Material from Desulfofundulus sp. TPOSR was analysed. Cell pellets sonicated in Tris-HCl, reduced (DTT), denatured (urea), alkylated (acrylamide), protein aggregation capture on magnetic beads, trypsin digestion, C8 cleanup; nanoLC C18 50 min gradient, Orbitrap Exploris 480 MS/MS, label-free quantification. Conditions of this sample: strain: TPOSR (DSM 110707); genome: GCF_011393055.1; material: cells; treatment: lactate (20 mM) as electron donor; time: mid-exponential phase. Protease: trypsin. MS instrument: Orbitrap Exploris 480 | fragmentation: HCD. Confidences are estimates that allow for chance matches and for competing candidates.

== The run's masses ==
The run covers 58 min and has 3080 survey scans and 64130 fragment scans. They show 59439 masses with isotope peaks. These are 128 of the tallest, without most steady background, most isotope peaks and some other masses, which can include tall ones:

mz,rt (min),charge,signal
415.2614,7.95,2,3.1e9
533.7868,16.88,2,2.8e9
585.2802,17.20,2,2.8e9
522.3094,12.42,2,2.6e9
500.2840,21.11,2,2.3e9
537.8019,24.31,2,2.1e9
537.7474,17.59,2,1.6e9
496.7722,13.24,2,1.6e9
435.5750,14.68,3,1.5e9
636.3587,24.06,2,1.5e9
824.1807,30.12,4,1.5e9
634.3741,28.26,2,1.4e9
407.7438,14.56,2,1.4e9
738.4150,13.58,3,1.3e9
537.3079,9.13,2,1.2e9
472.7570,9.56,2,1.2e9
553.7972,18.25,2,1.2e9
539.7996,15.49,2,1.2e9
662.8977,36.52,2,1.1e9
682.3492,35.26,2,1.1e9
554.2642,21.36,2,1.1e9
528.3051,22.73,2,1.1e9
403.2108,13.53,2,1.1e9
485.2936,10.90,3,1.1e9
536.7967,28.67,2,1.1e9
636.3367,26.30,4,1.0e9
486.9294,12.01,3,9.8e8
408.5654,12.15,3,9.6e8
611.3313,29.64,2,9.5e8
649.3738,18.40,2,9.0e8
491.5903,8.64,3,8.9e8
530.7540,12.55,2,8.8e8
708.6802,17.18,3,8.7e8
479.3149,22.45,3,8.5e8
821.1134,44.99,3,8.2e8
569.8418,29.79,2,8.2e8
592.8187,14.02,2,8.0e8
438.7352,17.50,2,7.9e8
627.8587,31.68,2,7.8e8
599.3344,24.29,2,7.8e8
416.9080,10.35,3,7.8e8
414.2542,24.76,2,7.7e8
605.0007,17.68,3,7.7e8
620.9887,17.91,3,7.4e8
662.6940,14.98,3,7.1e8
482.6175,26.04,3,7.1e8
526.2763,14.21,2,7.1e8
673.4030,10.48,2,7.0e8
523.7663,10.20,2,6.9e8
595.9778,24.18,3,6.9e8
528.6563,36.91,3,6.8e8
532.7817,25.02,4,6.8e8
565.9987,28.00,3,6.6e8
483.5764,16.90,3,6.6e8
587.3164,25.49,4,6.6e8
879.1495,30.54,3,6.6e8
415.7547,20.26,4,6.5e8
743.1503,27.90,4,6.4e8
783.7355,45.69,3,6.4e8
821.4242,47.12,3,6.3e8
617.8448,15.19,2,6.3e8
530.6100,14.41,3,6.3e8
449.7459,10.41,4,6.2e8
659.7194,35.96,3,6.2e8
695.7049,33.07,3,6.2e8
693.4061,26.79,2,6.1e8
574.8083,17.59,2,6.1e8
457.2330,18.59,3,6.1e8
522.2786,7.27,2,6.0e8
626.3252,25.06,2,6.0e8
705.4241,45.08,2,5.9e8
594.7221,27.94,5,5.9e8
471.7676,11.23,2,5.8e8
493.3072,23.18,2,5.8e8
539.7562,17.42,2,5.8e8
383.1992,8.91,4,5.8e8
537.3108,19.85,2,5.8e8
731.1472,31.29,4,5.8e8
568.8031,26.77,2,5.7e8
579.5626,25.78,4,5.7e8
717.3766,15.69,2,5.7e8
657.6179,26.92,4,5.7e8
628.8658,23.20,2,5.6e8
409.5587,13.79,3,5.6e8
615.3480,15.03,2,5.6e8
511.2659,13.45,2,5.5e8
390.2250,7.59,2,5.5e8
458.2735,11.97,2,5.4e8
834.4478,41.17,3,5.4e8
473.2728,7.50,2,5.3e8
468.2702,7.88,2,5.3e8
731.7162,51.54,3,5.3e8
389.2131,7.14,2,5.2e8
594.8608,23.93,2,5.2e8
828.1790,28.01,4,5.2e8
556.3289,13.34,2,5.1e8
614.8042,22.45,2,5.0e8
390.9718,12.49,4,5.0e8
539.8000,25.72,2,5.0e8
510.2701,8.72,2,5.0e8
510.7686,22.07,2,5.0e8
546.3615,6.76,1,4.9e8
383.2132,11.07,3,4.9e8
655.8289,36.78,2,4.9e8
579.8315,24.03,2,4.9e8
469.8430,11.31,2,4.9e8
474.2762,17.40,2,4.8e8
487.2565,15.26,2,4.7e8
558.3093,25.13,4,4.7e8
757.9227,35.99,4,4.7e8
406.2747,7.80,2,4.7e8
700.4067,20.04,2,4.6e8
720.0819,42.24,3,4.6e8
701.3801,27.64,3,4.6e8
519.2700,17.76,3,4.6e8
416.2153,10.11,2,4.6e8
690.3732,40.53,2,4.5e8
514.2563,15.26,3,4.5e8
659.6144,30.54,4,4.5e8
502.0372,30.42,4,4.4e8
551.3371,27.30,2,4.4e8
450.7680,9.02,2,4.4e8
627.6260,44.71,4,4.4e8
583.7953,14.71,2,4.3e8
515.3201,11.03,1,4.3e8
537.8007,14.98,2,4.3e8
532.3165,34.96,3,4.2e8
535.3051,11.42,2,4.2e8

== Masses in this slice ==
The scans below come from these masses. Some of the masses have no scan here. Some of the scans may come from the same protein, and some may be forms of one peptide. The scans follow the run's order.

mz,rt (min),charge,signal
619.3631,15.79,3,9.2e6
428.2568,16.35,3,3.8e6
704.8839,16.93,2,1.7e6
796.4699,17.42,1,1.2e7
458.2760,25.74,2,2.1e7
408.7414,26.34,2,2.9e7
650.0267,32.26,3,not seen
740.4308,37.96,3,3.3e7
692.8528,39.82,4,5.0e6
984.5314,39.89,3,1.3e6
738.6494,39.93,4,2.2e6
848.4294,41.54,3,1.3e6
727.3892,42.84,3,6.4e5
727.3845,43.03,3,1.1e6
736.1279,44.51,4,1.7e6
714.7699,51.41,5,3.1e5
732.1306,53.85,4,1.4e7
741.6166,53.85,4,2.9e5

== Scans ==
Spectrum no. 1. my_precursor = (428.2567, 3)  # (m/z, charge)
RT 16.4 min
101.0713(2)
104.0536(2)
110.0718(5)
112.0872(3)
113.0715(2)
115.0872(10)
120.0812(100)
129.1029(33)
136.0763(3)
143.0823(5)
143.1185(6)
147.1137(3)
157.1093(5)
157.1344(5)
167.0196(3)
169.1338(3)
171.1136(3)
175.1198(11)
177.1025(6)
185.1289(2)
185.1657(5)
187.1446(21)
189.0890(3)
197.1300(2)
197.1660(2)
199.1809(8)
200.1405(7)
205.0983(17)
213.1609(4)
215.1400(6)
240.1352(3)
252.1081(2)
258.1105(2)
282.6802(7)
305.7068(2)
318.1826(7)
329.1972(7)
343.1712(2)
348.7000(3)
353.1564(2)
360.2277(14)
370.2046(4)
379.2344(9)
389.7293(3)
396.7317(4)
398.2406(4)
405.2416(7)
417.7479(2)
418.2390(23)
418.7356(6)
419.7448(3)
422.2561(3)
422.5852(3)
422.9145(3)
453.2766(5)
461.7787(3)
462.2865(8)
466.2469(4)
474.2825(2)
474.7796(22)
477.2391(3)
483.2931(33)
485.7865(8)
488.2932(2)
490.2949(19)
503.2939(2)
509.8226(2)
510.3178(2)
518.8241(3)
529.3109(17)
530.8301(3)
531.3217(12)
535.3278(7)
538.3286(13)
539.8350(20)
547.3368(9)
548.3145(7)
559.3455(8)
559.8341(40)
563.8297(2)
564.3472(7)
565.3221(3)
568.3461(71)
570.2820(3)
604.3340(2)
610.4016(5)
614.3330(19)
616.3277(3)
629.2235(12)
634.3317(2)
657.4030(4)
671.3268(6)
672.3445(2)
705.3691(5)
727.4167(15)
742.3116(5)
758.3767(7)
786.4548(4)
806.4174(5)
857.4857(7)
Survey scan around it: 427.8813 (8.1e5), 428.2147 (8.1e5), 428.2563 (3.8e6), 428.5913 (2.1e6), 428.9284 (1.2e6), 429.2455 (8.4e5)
Call: FGLLGPGRRPGR (confidence 99%)
Peak annotations:
120.0812 → imm. F
568.3461 → y11 2+
559.8341 → y11-NH3 2+
483.2931 → y9 2+
418.2390 → y8-NH3 2+
474.7796 → y9-NH3 2+
539.8350 → y10 2+
205.0983 → b2
360.2277 → y10 3+
531.3217 → y10-NH3 2+
175.1198 → y1
379.2344 → y11 3+
318.1826 → b3
329.1972 → y3
177.1025 → a2
143.1185 → internal GL-CO
157.1093 → y1-H2O
398.2406 → y7 2+
171.1136 → internal GL
422.2561 → prec-H2O 3+
389.7293 → y7-NH3 2+
112.0872 → imm. R-NH3
422.5852 → prec-NH3 3+
488.2932 → b5

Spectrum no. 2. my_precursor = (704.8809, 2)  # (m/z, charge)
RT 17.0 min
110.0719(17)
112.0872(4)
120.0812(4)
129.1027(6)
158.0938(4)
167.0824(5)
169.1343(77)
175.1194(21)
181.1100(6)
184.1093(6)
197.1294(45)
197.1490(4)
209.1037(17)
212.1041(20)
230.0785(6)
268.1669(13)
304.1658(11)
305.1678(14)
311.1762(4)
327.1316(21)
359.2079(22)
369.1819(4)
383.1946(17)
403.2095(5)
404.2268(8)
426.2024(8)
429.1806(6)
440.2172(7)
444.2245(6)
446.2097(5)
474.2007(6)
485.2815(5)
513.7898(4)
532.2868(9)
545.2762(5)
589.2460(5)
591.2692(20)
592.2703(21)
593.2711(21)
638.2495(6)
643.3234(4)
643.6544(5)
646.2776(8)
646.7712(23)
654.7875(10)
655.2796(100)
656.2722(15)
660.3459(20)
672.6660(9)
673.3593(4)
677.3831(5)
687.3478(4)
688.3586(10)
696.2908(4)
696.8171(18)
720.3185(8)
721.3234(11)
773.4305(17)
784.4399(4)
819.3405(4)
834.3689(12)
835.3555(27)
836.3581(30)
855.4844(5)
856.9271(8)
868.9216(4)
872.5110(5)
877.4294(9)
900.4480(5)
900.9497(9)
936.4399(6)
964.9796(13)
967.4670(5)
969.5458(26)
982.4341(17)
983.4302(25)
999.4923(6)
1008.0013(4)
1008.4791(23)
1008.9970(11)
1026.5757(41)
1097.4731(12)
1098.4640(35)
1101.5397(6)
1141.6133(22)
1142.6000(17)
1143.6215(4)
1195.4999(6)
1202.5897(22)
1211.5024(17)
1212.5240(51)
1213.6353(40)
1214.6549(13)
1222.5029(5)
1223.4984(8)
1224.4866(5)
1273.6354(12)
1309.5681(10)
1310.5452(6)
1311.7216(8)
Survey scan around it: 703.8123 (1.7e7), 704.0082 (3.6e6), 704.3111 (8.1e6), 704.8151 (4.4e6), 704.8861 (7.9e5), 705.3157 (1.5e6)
Call: not identified

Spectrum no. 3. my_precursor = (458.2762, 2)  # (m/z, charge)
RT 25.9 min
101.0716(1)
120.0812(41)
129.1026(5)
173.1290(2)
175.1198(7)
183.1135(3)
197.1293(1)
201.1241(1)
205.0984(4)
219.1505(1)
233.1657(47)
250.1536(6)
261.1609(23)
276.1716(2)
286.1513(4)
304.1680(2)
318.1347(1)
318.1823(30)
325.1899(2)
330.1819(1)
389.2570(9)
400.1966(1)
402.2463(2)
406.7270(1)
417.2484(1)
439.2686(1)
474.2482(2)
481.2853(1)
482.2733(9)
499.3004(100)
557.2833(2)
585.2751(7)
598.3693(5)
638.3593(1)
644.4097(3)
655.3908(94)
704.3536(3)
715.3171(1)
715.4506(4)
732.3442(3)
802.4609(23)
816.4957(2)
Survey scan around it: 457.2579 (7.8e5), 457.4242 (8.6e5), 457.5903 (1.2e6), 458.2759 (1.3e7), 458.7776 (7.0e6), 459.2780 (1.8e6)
Call: LFGVPVQR (confidence 99%)
Peak annotations:
499.3004 → y4
655.3908 → y6
233.1657 → a2
120.0812 → imm. F
318.1823 → b3
261.1609 → b2
802.4609 → y7
482.2733 → y4-NH3
389.2570 → a4
175.1198 → y1
250.1536 → y4 2+
598.3693 → y5
286.1513 → y2-NH3
205.0984 → internal FG
304.1680 → internal FGV
325.1899 → internal PVQ
402.2463 → y3
638.3593 → y6-NH3
101.0716 → imm. Q
417.2484 → b4
197.1293 → internal VP

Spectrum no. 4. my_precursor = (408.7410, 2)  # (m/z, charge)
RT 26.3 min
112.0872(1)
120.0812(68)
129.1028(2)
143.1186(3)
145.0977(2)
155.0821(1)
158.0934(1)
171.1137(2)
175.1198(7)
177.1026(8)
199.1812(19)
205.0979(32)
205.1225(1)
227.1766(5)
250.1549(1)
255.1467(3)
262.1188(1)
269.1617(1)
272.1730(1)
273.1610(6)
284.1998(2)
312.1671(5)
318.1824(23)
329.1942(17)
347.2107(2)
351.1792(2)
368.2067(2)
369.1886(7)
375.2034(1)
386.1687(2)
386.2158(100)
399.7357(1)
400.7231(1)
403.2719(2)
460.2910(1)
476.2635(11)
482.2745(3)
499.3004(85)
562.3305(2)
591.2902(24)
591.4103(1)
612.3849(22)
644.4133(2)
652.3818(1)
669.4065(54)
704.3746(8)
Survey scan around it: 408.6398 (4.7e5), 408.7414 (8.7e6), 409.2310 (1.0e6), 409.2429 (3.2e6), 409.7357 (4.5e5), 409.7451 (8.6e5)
Against scan 1, this peptide measures about 466.28 Da lighter. Shared peaks include scan 1's b2, b3, y1 and y3. Shifted by that mass, divided by the ion's charge: that scan's y9 2+ to 250.1549 (y5 2+ here).
Call: FGLLGPGR (confidence 98%)
Peak annotations:
386.2158 → y4
499.3004 → y5
120.0812 → imm. F
669.4065 → y7
205.0979 → b2
318.1824 → b3
612.3849 → y6
199.1812 → internal LL-CO
329.1942 → y3
177.1026 → a2
369.1886 → y4-NH3
175.1198 → y1
227.1766 → internal LL
312.1671 → y3-NH3
143.1186 → internal GL-CO
482.2745 → y5-NH3
171.1137 → internal GL
368.2067 → y4-H2O
284.1998 → internal GLL
250.1549 → y5 2+
652.3818 → y7-NH3
155.0821 → internal GP
112.0872 → imm. R-NH3
158.0934 → y1-NH3
399.7357 → prec-H2O 2+

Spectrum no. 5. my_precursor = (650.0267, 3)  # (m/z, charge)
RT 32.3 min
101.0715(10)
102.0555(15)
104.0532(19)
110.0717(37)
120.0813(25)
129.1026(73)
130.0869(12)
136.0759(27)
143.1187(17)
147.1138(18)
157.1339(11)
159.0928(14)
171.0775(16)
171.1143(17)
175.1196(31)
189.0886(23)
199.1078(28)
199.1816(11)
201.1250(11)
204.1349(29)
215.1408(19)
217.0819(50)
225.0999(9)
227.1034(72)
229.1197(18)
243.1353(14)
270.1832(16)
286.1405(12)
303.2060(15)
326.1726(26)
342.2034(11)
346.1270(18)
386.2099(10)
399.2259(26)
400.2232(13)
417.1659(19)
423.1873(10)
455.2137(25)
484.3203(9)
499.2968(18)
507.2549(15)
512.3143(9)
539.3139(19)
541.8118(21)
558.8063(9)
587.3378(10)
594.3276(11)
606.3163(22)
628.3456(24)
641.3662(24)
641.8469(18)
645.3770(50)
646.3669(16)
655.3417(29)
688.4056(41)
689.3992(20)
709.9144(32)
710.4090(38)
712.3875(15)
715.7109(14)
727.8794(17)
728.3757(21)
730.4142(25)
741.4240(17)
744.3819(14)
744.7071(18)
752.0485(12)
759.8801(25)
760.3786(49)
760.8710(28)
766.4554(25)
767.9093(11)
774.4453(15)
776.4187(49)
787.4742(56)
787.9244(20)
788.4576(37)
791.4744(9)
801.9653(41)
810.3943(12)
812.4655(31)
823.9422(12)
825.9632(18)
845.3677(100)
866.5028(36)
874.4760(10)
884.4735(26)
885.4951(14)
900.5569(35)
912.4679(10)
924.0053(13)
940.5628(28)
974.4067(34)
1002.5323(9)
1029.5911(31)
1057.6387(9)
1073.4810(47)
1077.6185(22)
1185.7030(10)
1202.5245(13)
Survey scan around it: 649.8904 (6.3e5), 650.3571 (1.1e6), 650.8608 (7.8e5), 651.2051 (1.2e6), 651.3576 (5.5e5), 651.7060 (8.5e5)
Call: TDEAIEVLHKAIELNPR (confidence 99%)
Peak annotations:
645.3770 → y11 2+
217.0819 → b2
801.9653 → y14 2+
110.0717 → imm. H
866.5028 → y15 2+
709.9144 → y12 2+
812.4655 → y7
175.1196 → y1
940.5628 → y8
766.4554 → y13 2+
628.3456 → y5
189.0886 → a2
1077.6185 → y9
539.3139 → y9 2+
417.1659 → b4
346.1270 → b3
499.2968 → y4
741.4240 → y6
102.0555 → imm. E
924.0053 → y16 2+
342.2034 → internal IEV
386.2099 → y3
587.3378 → y10-NH3 2+
Probable co-eluting peptide: LGVEIVTNAVVGK, charge 2, m/z 649.89; its peaks: y1 147.1138, b2 171.1143, y2 204.1349, b3 270.1832, y3 303.2060, b4 399.2259, y7 688.4056, y8 787.4742, y9 900.5569, y10 1029.5911

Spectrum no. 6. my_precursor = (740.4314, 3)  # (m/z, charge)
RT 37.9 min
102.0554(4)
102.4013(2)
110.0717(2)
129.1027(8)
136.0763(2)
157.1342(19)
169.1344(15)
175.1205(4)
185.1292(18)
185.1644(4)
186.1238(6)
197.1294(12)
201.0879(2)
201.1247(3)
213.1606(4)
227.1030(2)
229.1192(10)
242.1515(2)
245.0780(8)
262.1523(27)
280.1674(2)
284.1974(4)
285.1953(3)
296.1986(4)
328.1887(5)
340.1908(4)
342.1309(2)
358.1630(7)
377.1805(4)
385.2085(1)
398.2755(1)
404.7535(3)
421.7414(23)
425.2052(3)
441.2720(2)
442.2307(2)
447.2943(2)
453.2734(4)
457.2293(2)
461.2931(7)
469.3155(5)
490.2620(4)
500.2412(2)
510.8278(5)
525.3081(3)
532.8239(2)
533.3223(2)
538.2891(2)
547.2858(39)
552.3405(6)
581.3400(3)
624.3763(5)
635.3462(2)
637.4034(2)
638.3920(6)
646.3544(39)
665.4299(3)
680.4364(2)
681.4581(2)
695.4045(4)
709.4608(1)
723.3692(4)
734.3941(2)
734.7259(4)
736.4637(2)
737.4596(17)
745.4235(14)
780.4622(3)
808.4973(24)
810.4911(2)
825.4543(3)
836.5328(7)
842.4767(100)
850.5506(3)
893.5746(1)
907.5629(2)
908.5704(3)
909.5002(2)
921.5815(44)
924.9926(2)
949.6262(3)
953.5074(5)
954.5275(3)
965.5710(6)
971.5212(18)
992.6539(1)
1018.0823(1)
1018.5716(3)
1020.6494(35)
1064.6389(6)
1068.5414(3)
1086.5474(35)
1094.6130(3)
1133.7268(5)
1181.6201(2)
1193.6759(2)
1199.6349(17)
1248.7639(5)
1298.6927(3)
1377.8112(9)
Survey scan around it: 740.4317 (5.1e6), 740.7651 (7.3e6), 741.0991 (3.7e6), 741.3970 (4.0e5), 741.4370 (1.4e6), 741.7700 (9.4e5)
Call: ALVGKPELLVLDEPVVGLDSR (confidence 99%)
Peak annotations:
842.4767 → y8
921.5815 → b9
547.2858 → y5
646.3544 → y6
1086.5474 → y10
1020.6494 → b10
262.1523 → y2
808.4973 → b8
421.7414 → y8 2+
157.1342 → a2
185.1292 → b2
971.5212 → y9
1199.6349 → y11
169.1344 → internal PV-CO
745.4235 → y7
197.1294 → internal PV
229.1192 → internal LD
1377.8112 → b13
245.0780 → internal DE
461.2931 → b9 2+
358.1630 → internal LDE
186.1238 → internal GK
552.3405 → internal PELLV
1248.7639 → b12
510.8278 → b10 2+
328.1887 → internal VLD
1133.7268 → b11
953.5074 → y9-H2O
469.3155 → b5
213.1606 → internal LV
284.1974 → b3
377.1805 → y3
453.2734 → internal PELL
102.0554 → imm. E
695.4045 → b7
340.1908 → internal PEL
490.2620 → y4
185.1644 → internal LV-CO
175.1205 → y1
296.1986 → internal PVV
1298.6927 → y12
285.1953 → internal VGK
1068.5414 → y10-H2O
201.1247 → internal LD-CO
404.7535 → b8 2+
665.4299 → internal PELLVL
825.4543 → y8-NH3
342.1309 → internal DEP
227.1030 → internal PE
441.2720 → internal LVLD
457.2293 → internal VLDE
1181.6201 → y11-H2O
385.2085 → internal VGLD
1018.0823 → y19 2+
992.6539 → a10
398.2755 → internal LVGK

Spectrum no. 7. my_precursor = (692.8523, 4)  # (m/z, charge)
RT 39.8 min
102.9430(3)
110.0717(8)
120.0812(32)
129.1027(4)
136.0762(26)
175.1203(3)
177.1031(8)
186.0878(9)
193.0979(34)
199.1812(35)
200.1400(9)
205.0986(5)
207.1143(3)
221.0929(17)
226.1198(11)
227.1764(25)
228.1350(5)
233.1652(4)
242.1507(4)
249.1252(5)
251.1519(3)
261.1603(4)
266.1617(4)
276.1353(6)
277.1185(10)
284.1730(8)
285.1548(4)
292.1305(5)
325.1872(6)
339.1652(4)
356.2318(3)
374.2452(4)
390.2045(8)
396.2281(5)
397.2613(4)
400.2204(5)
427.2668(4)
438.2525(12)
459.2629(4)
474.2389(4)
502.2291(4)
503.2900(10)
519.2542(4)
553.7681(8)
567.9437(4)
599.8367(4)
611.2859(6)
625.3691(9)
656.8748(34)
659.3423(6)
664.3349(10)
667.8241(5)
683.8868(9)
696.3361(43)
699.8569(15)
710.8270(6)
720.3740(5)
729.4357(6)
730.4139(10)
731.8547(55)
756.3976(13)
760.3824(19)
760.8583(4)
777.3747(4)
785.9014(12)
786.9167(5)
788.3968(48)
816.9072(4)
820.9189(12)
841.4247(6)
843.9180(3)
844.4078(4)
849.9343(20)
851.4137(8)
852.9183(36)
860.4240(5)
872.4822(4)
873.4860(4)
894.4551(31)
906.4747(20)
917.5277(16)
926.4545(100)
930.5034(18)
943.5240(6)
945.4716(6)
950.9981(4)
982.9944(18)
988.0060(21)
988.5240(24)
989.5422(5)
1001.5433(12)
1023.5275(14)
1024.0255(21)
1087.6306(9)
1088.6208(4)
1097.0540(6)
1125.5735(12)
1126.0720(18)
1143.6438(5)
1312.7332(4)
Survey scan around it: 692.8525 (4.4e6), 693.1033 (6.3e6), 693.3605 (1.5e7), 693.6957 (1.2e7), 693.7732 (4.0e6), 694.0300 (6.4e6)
Call: GYANLGFAYLQMEK[Formyl]TDEAIEVLHK (confidence 50%); or GYANLGFAYLQMEKT[Formyl]DEAIEVLHK (confidence 35%)
Same sequence; the site is what is uncertain.
Peak annotations for the first candidate:
788.3968 → y20 3+
193.0979 → a2
120.0812 → imm. F
136.0762 → imm. Y
1024.0255 → y17 2+ isotope
988.0060 → y16 2+
906.4747 → y15 2+
849.9343 → y14 2+
1126.0720 → y19 2+ isotope
221.0929 → b2
1023.5275 → y17 2+
785.9014 → y13 2+
1125.5735 → y19 2+
625.3691 → y5
284.1730 → y2
110.0717 → imm. H
276.1353 → internal GFA
1097.0540 → y18 2+
841.4247 → y14-NH3 2+
720.3740 → y12 2+
292.1305 → b3
285.1548 → internal NLG
129.1027 → y1-H2O
266.1617 → y2-H2O
519.2542 → b5
397.2613 → y3
777.3747 → y13-NH3 2+
502.2291 → b5-NH3

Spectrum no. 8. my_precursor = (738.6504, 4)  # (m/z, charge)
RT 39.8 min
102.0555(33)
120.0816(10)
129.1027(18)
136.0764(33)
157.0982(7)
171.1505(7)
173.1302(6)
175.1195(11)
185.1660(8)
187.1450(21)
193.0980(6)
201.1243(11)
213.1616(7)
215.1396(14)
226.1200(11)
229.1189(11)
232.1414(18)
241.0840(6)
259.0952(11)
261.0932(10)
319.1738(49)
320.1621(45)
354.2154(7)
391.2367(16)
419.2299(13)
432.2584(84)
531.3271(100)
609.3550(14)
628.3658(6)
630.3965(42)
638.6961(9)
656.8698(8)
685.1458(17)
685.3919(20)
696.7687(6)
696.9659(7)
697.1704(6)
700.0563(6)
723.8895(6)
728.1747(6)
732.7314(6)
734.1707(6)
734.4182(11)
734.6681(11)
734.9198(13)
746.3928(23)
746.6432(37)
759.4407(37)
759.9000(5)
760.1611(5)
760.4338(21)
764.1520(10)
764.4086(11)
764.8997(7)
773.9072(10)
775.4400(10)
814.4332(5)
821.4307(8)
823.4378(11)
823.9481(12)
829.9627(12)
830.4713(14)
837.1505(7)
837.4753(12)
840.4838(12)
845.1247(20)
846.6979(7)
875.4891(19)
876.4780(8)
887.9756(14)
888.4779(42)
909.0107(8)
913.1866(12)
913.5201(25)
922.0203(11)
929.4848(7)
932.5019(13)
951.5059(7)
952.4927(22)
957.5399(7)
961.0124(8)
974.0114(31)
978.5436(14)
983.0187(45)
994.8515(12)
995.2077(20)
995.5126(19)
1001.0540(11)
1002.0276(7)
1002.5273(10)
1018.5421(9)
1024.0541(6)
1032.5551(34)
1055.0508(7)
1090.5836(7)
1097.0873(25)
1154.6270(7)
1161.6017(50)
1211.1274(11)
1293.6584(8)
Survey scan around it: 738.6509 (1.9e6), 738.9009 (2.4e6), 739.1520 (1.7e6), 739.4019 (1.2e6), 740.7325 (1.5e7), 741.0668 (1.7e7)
Call: VGYVPQKATSFDVRFPATVEEVVLSGR (confidence 99%)
Peak annotations:
531.3271 → y5
432.2584 → y4
1161.6017 → b21 2+
319.1738 → y3
320.1621 → b3
983.0187 → b18 2+
888.4779 → y8
630.3965 → y6
759.4407 → y7
1032.5551 → b19 2+
136.0764 → imm. Y
102.0555 → imm. E
974.0114 → b18-H2O 2+
1097.0873 → b20 2+
952.4927 → y17-NH3 2+
845.1247 → y23 3+
129.1027 → a2
232.1414 → y2
391.2367 → a4
830.4713 → y15 2+ isotope
887.9756 → b16-H2O 2+
419.2299 → b4
932.5019 → b17 2+
829.9627 → y15 2+
259.0952 → internal EE
1211.1274 → b22 2+
175.1195 → y1
226.1200 → internal PQ
229.1189 → internal VE
201.1243 → internal TV
120.0816 → imm. F
185.1660 → internal VL-CO
961.0124 → y17 2+
1293.6584 → b12
1090.5836 → y20 2+
1154.6270 → y21 2+
354.2154 → internal PQK
213.1616 → internal VL
1055.0508 → y19 2+
157.0982 → b2
951.5059 → y26 3+
241.0840 → internal EE-H2O
173.1302 → internal TV-CO
1024.0541 → b19-NH3 2+

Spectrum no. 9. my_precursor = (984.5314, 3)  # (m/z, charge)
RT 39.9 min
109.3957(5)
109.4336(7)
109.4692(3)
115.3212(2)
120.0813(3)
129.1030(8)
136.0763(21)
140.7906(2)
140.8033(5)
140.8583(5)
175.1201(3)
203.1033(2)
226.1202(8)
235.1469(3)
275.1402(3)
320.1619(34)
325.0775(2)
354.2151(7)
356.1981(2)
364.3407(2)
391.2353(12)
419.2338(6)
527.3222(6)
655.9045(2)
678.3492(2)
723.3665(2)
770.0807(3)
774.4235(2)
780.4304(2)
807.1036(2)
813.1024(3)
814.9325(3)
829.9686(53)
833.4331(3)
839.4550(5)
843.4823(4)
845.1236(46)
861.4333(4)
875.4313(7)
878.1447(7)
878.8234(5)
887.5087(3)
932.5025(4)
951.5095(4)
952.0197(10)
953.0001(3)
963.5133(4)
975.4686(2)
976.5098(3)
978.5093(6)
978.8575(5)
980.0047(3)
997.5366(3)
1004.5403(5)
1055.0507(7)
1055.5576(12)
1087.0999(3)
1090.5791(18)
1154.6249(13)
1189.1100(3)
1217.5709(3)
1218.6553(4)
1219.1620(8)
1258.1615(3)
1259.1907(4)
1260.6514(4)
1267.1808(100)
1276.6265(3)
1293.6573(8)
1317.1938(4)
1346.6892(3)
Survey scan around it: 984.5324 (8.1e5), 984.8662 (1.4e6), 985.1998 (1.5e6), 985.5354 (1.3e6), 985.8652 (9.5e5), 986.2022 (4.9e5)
The same neutral mass as scan 8, at another charge and at about the same time. Shared peaks include scan 8's b12, b17 2+, y1, y15 2+, y19 2+, y20 2+, y21 2+ and y26 3+.
Call: VGYVPQKATSFDVRFPATVEEVVLSGR (confidence 99%)
Peak annotations:
1267.1808 → y23 2+
829.9686 → y15 2+
320.1619 → b3
136.0763 → imm. Y
1090.5791 → y20 2+
1154.6249 → y21 2+
391.2353 → a4
1055.5576 → y19 2+ isotope
952.0197 → y17-H2O 2+
129.1030 → a2
226.1202 → internal PQ
1293.6573 → b12
1219.1620 → y22 2+ isotope
354.2151 → internal PQK
1055.0507 → y19 2+
878.1447 → y24 3+
419.2338 → b4
978.5093 → prec-H2O 3+
1004.5403 → y18 2+
978.8575 → prec-NH3 3+
839.4550 → b15-H2O 2+
932.5025 → b17 2+
951.5095 → y26 3+
1317.1938 → b24 2+
1218.6553 → y22 2+
1260.6514 → b23 2+
843.4823 → b8
1258.1615 → y23-H2O 2+
175.1201 → y1
120.0813 → imm. F
1276.6265 → b12-NH3
780.4304 → y14 2+

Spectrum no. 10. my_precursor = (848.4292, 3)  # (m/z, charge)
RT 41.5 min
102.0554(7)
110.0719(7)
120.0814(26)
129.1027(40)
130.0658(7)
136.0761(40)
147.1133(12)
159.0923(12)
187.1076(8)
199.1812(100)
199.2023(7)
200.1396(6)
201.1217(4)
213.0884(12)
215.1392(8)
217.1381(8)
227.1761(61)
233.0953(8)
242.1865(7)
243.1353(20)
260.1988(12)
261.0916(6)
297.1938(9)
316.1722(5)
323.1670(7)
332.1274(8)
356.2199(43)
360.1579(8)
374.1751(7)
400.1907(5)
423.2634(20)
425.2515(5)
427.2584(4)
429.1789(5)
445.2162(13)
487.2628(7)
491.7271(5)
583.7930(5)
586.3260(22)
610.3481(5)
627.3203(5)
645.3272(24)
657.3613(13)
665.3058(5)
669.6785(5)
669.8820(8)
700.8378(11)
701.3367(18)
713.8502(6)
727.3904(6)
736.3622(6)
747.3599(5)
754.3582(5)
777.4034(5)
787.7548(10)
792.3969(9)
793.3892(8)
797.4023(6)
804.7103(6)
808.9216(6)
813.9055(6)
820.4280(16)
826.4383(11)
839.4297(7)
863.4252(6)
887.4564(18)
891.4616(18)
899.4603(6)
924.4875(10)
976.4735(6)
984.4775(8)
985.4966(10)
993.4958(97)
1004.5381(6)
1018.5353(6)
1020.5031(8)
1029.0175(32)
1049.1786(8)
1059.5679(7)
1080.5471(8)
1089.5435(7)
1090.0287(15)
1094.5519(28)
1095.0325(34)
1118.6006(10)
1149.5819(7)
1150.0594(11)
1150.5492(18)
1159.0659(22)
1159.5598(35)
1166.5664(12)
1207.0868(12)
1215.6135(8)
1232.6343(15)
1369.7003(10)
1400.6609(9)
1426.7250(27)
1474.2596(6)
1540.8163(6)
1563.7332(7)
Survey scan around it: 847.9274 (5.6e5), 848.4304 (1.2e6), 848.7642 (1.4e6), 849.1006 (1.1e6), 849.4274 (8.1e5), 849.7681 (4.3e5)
Call: LLEMAPDFSLGHNNLAYAYYLK (confidence 99%)
Peak annotations:
199.1812 → a2
993.4958 → y17 2+
227.1761 → b2
356.2199 → b3
129.1027 → y1-H2O
136.0761 → imm. Y
1159.5598 → y20 2+ isotope
1029.0175 → y18 2+
1094.5519 → y19 2+
1426.7250 → y12
120.0814 → imm. F
1159.0659 → y20 2+
586.3260 → y4
423.2634 → y3
243.1353 → internal LE
891.4616 → y7
887.4564 → y15 2+
1150.5492 → y20-NH3 2+
820.4280 → y6
1232.6343 → y10
445.2162 → internal LEMA
657.3613 → y5
260.1988 → y2
147.1133 → y1
1207.0868 → y21-NH3 2+
213.0884 → internal PD
1150.0594 → y20-H2O 2+
1369.7003 → y11
1118.6006 → y9
360.1579 → internal PDF
233.0953 → internal EM-CO
215.1392 → internal LE-CO
1215.6135 → y21 2+
332.1274 → internal EMA
1020.5031 → y18-NH3 2+
984.4775 → y17-H2O 2+
242.1865 → y2-H2O
110.0719 → imm. H
102.0554 → imm. E
374.1751 → internal LEM
487.2628 → b4
261.0916 → internal EM
1004.5381 → y8
713.8502 → y12 2+

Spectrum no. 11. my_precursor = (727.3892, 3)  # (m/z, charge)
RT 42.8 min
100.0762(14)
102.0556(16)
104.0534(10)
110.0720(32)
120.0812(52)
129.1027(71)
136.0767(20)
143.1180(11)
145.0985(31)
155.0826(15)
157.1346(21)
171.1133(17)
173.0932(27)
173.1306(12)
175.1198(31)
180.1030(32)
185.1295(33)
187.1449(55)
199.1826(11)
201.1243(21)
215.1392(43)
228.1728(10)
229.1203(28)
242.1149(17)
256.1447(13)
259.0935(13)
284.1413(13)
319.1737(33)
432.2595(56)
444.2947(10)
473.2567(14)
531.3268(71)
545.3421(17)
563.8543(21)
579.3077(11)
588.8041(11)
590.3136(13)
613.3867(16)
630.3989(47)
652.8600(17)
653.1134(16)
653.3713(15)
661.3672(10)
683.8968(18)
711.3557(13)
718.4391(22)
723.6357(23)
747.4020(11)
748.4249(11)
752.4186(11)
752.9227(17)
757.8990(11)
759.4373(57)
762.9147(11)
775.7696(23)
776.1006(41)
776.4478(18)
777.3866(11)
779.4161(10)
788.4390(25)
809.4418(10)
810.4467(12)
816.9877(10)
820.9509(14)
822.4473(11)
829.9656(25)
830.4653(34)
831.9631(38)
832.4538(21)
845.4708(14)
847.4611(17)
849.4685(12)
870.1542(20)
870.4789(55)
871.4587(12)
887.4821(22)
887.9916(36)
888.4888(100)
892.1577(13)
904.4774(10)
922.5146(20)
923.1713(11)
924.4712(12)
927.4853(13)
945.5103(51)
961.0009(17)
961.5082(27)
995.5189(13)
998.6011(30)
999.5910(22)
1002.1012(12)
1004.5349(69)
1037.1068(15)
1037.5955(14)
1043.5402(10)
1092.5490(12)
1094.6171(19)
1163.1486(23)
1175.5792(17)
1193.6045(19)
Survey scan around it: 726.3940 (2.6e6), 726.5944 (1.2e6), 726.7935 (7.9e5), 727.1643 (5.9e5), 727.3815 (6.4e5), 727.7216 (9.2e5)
Against scan 9, this peptide measures about 771.43 Da lighter. Shared peaks include scan 9's y1, y15 2+ and y18 2+.
Call: ATSFDVRFPATVEEVVLSGR (confidence 99%)
Peak annotations:
888.4888 → y8
531.3268 → y5
1004.5349 → y18 2+
759.4373 → y7
432.2595 → y4
870.4789 → y8-H2O
120.0812 → imm. F
630.3989 → y6
887.9916 → y16 2+ isotope
830.4653 → y15 2+ isotope
319.1737 → y3
145.0985 → a2
175.1198 → y1
173.0932 → b2
961.5082 → y17 2+ isotope
829.9656 → y15 2+
887.4821 → y16 2+
1193.6045 → b11
1175.5792 → b11-H2O
961.0009 → y17 2+
242.1149 → b3-H2O
102.0556 → imm. E
155.0826 → b2-H2O
820.9509 → y15-H2O 2+
995.5189 → y18-H2O 2+
711.3557 → b13 2+
1092.5490 → b10
924.4712 → b8
871.4587 → y8-NH3
777.3866 → b7

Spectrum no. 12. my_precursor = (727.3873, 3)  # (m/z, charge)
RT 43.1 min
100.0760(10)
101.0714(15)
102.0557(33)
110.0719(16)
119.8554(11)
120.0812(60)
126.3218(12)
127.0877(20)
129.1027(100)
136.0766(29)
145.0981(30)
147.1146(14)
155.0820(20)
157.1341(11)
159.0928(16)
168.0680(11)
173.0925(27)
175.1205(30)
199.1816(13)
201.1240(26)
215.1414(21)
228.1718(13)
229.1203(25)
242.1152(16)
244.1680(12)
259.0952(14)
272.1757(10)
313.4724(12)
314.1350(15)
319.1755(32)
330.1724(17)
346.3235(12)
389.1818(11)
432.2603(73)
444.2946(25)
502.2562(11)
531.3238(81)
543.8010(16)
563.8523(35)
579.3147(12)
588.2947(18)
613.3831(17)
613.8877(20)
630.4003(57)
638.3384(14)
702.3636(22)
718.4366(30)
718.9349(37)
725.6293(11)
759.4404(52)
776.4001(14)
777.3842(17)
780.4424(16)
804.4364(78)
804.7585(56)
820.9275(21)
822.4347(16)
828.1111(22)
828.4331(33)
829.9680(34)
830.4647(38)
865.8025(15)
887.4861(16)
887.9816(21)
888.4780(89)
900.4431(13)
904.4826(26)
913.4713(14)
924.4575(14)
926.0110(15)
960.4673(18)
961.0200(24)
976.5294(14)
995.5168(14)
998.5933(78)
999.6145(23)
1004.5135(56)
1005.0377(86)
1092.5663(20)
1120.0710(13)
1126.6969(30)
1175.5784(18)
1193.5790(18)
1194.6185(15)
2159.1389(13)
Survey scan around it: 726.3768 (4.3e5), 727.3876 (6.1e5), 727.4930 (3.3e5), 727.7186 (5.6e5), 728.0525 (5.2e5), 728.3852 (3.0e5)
The same precursor as scan 11 and at about the same time. The peaks in common include scan 11's y5, y6, y7, y8, y15 2+, y16 2+, y17 2+ and y18 2+.
Call: ATSFDVRFPATVEEVVLSGR (confidence 99%)
Peak annotations:
888.4780 → y8
531.3238 → y5
432.2603 → y4
120.0812 → imm. F
630.4003 → y6
1004.5135 → y18 2+
759.4404 → y7
830.4647 → y15 2+ isotope
829.9680 → y15 2+
102.0557 → imm. E
319.1755 → y3
175.1205 → y1
145.0981 → a2
173.0925 → b2
961.0200 → y17 2+
702.3636 → b13-H2O 2+
887.9816 → y16 2+ isotope
155.0820 → b2-H2O
1092.5663 → b10
588.2947 → b11-H2O 2+
1193.5790 → b11
1175.5784 → b11-H2O
777.3842 → b7
242.1152 → b3-H2O
887.4861 → y16 2+
780.4424 → y14 2+
924.4575 → b8
995.5168 → y18-H2O 2+
638.3384 → b12-NH3 2+
502.2562 → b9-H2O 2+
389.1818 → b4-H2O

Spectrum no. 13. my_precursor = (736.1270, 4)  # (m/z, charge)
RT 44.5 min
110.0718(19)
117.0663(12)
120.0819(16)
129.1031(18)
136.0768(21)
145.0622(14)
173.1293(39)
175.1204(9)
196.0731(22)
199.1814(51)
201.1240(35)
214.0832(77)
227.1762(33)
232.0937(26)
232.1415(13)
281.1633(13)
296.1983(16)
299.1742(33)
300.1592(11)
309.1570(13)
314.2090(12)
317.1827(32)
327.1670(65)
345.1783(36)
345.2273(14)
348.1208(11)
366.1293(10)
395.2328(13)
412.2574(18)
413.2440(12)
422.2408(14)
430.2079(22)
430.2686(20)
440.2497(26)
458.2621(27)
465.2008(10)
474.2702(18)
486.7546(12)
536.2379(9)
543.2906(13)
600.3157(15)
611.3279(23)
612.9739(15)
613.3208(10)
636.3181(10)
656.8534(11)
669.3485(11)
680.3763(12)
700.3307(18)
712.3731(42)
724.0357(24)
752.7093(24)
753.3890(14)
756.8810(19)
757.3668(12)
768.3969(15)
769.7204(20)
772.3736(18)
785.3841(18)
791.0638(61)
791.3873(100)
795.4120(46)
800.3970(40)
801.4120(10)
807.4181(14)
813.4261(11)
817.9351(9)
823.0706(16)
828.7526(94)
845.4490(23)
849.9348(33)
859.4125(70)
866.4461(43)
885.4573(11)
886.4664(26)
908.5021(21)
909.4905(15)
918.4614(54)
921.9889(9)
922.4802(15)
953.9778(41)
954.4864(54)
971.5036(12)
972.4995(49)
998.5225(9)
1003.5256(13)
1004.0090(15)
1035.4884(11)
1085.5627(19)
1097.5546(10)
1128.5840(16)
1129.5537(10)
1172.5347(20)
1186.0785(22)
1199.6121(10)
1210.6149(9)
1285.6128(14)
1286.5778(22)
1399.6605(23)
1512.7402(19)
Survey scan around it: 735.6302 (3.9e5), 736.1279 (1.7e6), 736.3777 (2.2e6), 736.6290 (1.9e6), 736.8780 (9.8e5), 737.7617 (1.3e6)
Call: GSSLLIDSYVAHVGDDINLIM[Oxidation]THELGR (confidence 99%)
Peak annotations:
791.3873 → y14-H2O 2+
828.7526 → y22 3+
214.0832 → b3-H2O
859.4125 → y7
327.1670 → b4-H2O
791.0638 → y21 3+
954.4864 → y8-H2O
918.4614 → y16 2+
199.1814 → internal LL-CO
972.4995 → y8
795.4120 → y7-CH4SO
866.4461 → y23 3+
712.3731 → y6
953.9778 → y17 2+
800.3970 → y14 2+
173.1293 → internal SL-CO
345.1783 → b4
201.1240 → internal SL
227.1762 → internal LL
849.9348 → y15 2+
317.1827 → a4
458.2621 → b5
886.4664 → y16-CH4SO 2+
440.2497 → b5-H2O
232.0937 → b3
752.7093 → y20 3+
611.3279 → y5
430.2079 → y7 2+
1186.0785 → y21 2+
136.0768 → imm. Y
908.5021 → y8-CH4SO
430.2686 → a5
110.0718 → imm. H
1085.5627 → y9
474.2702 → y4
296.1983 → internal SLL-H2O
768.3969 → y14-CH4SO 2+
600.3157 → y10 2+
345.2273 → y3
145.0622 → b2
543.2906 → y9 2+
232.1415 → y2
1003.5256 → y18 2+
486.7546 → y8 2+
117.0663 → a2
314.2090 → internal SLL
669.3485 → y18 3+
300.1592 → internal ELG
348.1208 → internal DSY-H2O
656.8534 → y11 2+
1199.6121 → y10
636.3181 → y17 3+
613.3208 → b12-H2O 2+
366.1293 → internal DSY
465.2008 → internal DSYV
817.9351 → y15-CH4SO 2+
175.1204 → y1

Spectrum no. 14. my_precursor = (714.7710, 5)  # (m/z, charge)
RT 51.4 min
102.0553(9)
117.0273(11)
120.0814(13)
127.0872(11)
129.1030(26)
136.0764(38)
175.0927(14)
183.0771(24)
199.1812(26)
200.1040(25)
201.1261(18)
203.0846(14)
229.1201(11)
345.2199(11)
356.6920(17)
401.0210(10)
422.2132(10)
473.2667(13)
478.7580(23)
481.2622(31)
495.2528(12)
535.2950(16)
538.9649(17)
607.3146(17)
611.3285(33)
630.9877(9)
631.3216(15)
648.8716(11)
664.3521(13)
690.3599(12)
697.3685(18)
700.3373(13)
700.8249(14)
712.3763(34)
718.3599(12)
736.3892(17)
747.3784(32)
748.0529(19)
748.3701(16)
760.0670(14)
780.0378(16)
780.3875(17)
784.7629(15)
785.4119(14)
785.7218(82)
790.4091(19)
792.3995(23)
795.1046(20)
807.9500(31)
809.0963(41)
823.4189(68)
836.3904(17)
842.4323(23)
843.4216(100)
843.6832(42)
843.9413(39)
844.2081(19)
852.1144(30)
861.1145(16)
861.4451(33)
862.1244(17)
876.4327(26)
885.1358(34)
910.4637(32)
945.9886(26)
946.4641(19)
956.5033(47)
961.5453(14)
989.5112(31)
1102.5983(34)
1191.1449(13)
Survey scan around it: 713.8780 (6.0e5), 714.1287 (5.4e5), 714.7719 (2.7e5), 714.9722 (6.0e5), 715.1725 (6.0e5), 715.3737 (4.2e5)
Compared with scan 13, the neutral mass is about 628.34 Da heavier. Shared peaks include that scan's y3, y5 and y6.
Call: AQGM[Oxidation]LKGSSLLIDSYVAHVGDDINLIMTHELGR (confidence 99%)
Peak annotations:
843.4216 → y7
785.7218 → y21 3+
823.4189 → y22 3+
956.5033 → y8
136.0764 → imm. Y
712.3763 → y6
1102.5983 → b11
861.4451 → y23 3+ isotope
611.3285 → y5
910.4637 → y16 2+
747.3784 → y20 3+
989.5112 → b10
945.9886 → y17 2+
876.4327 → b9
200.1040 → b2
183.0771 → b2-NH3
792.3995 → y14 2+
478.7580 → y8 2+
201.1261 → internal SL
697.3685 → y12-H2O 2+
356.6920 → y6 2+
607.3146 → y16 3+
535.2950 → y9 2+
861.1145 → y23 3+
631.3216 → y17 3+ isotope
718.3599 → y19 3+
495.2528 → b10 2+
345.2199 → y3
229.1201 → internal ID
422.2132 → y7 2+
630.9877 → y17 3+
102.0553 → imm. E

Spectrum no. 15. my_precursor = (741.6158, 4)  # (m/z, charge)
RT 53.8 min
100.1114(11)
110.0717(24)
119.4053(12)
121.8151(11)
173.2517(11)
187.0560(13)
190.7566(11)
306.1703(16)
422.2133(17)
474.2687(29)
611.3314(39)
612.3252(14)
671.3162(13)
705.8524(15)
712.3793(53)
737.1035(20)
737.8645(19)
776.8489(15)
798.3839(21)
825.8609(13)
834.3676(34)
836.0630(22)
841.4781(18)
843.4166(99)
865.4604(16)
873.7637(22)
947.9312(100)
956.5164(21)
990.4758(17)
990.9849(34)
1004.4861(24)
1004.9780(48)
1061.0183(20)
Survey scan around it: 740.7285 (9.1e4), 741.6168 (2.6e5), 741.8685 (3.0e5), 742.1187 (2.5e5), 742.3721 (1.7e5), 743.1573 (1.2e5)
Call: GSSLLIDSYVAHVGDDINLIMTHELGR and a calcium ion in place of two protons (+37.947 Da), position not fixed by the fragments (confidence 40%)
Peak annotations:
947.9312 → b18 2+
843.4166 → y7
712.3793 → y6
611.3314 → y5
834.3676 → b16 2+
474.2687 → y4
1004.4861 → b19 2+
110.0717 → imm. H
836.0630 → y22 3+
873.7637 → y23 3+
956.5164 → y8
798.3839 → y21 3+
737.1035 → prec-H2O 4+
1061.0183 → b20 2+
422.2133 → y7 2+
306.1703 → y5 2+
776.8489 → b15 2+

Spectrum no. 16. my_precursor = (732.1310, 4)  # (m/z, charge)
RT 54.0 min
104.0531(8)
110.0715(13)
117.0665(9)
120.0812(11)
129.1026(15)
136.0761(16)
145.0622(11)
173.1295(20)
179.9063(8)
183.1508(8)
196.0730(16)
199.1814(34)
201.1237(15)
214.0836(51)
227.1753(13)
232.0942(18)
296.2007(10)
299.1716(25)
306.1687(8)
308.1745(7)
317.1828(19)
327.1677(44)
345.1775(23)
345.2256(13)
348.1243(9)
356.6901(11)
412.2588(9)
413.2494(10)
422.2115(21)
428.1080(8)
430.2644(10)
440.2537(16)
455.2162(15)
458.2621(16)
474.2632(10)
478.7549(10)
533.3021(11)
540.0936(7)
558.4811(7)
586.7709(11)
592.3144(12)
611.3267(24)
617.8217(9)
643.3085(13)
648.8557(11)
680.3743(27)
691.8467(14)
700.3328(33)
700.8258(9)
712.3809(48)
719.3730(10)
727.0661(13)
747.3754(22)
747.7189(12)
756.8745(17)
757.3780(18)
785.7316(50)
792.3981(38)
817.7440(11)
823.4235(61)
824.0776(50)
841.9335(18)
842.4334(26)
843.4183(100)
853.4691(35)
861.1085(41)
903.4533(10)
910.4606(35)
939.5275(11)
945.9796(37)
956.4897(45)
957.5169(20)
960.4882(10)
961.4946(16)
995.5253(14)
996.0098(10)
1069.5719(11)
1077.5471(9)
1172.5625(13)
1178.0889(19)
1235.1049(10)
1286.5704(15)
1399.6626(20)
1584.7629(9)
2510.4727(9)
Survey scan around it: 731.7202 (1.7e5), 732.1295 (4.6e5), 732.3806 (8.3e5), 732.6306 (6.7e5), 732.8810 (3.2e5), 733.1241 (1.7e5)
Relative to scan 13, the neutral mass is about 15.98 Da lighter. Shared peaks include scan 13's b2, b3, b4, b5, y3, y4, y5 and y6. Shifted by that mass, divided by the ion's charge: scan 13's y7 to 843.4183, y7 2+ to 422.2115, y8 2+ to 478.7549, y9 to 1069.5719, y10 2+ to 592.3144.
Call: GSSLLIDSYVAHVGDDINLIMTHELGR (confidence 99%)
Peak annotations:
843.4183 → y7
823.4235 → y22 3+
214.0836 → b3-H2O
785.7316 → y21 3+
712.3809 → y6
956.4897 → y8
327.1677 → b4-H2O
861.1085 → b24 3+
792.3981 → y14 2+
945.9796 → y17 2+
910.4606 → y16 2+
199.1814 → internal LL-CO
842.4334 → y15 2+ isotope
611.3267 → y5
345.1775 → b4
747.3754 → y20 3+
422.2115 → y7 2+
173.1295 → internal SL-CO
317.1828 → a4
1178.0889 → y21 2+
232.0942 → b3
841.9335 → y15 2+
136.0761 → imm. Y
458.2621 → b5
440.2537 → b5-H2O
201.1237 → internal SL
995.5253 → y18 2+
345.2256 → y3
110.0715 → imm. H
227.1753 → internal LL
592.3144 → y10 2+
648.8557 → y11 2+
356.6901 → y6 2+
1069.5719 → y9
145.0622 → b2
430.2644 → a5
478.7549 → y8 2+
474.2632 → y4
117.0665 → a2
306.1687 → y5 2+
104.0531 → imm. M
308.1745 → internal VAH

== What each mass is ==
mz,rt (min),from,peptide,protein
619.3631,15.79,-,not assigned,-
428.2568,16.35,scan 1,FGLLGPGRRPGR,Zinc transport system ATP-binding protein (A0A1M6HM02)
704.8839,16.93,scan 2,not assigned,-
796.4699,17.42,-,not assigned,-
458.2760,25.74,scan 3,LFGVPVQR,Zinc transport system ATP-binding protein (A0A1M6HM02)
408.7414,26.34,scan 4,FGLLGPGR,Zinc transport system ATP-binding protein (A0A1M6HM02)
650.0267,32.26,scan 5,TDEAIEVLHKAIELNPR,Tetratricopeptide repeat-containing protein (A0A1M6DA09)
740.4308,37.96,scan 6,ALVGKPELLVLDEPVVGLDSR,Zinc transport system ATP-binding protein (A0A1M6HM02)
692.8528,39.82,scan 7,GYANLGFAYLQMEK[Formyl]TDEAIEVLHK (site uncertain),Tetratricopeptide repeat-containing protein (A0A1M6DA09)
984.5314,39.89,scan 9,VGYVPQKATSFDVRFPATVEEVVLSGR,Zinc transport system ATP-binding protein (A0A1M6HM02)
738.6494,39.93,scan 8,VGYVPQKATSFDVRFPATVEEVVLSGR,Zinc transport system ATP-binding protein (A0A1M6HM02)
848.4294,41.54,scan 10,LLEMAPDFSLGHNNLAYAYYLK,Tetratricopeptide repeat-containing protein (A0A1M6DA09)
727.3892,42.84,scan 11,ATSFDVRFPATVEEVVLSGR,Zinc transport system ATP-binding protein (A0A1M6HM02)
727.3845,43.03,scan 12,ATSFDVRFPATVEEVVLSGR,Zinc transport system ATP-binding protein (A0A1M6HM02)
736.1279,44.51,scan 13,GSSLLIDSYVAHVGDDINLIM[Oxidation]THELGR,fbp
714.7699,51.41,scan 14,AQGM[Oxidation]LKGSSLLIDSYVAHVGDDINLIMTHELGR,fbp
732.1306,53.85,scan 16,GSSLLIDSYVAHVGDDINLIMTHELGR,fbp
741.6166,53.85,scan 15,"GSSLLIDSYVAHVGDDINLIMTHELGR, carrying a calcium ion in place of two protons (+37.947 Da) at an undetermined site (only a guess)","fbp, if the peptide is right"

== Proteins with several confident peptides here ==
- Scans 1, 3, 4, 6, 8, 9, 11 and 12: 6 peptides of Zinc transport system ATP-binding protein (SAMN02745219_02044, A0A1M6HM02, Desulfofundulus thermosubterraneus). These scans cover residues 63-70, 77-115 and 154-174 of its 248 residues.
- Scans 5, 7 and 10: 3 peptides of Tetratricopeptide repeat-containing protein (SAMN02745219_00875, A0A1M6DA09, Desulfofundulus thermosubterraneus). These scans cover residues 95-125 and 153-174 of its 208 residues.
- Scans 13, 14 and 16: 2 peptides of Fructose-1,6-bisphosphate aldolase/phosphatase (fbp, A0A1M6EZI1, Desulfofundulus thermosubterraneus). These scans cover residues 31-63 of its 364 residues. Scan 15 may belong here too.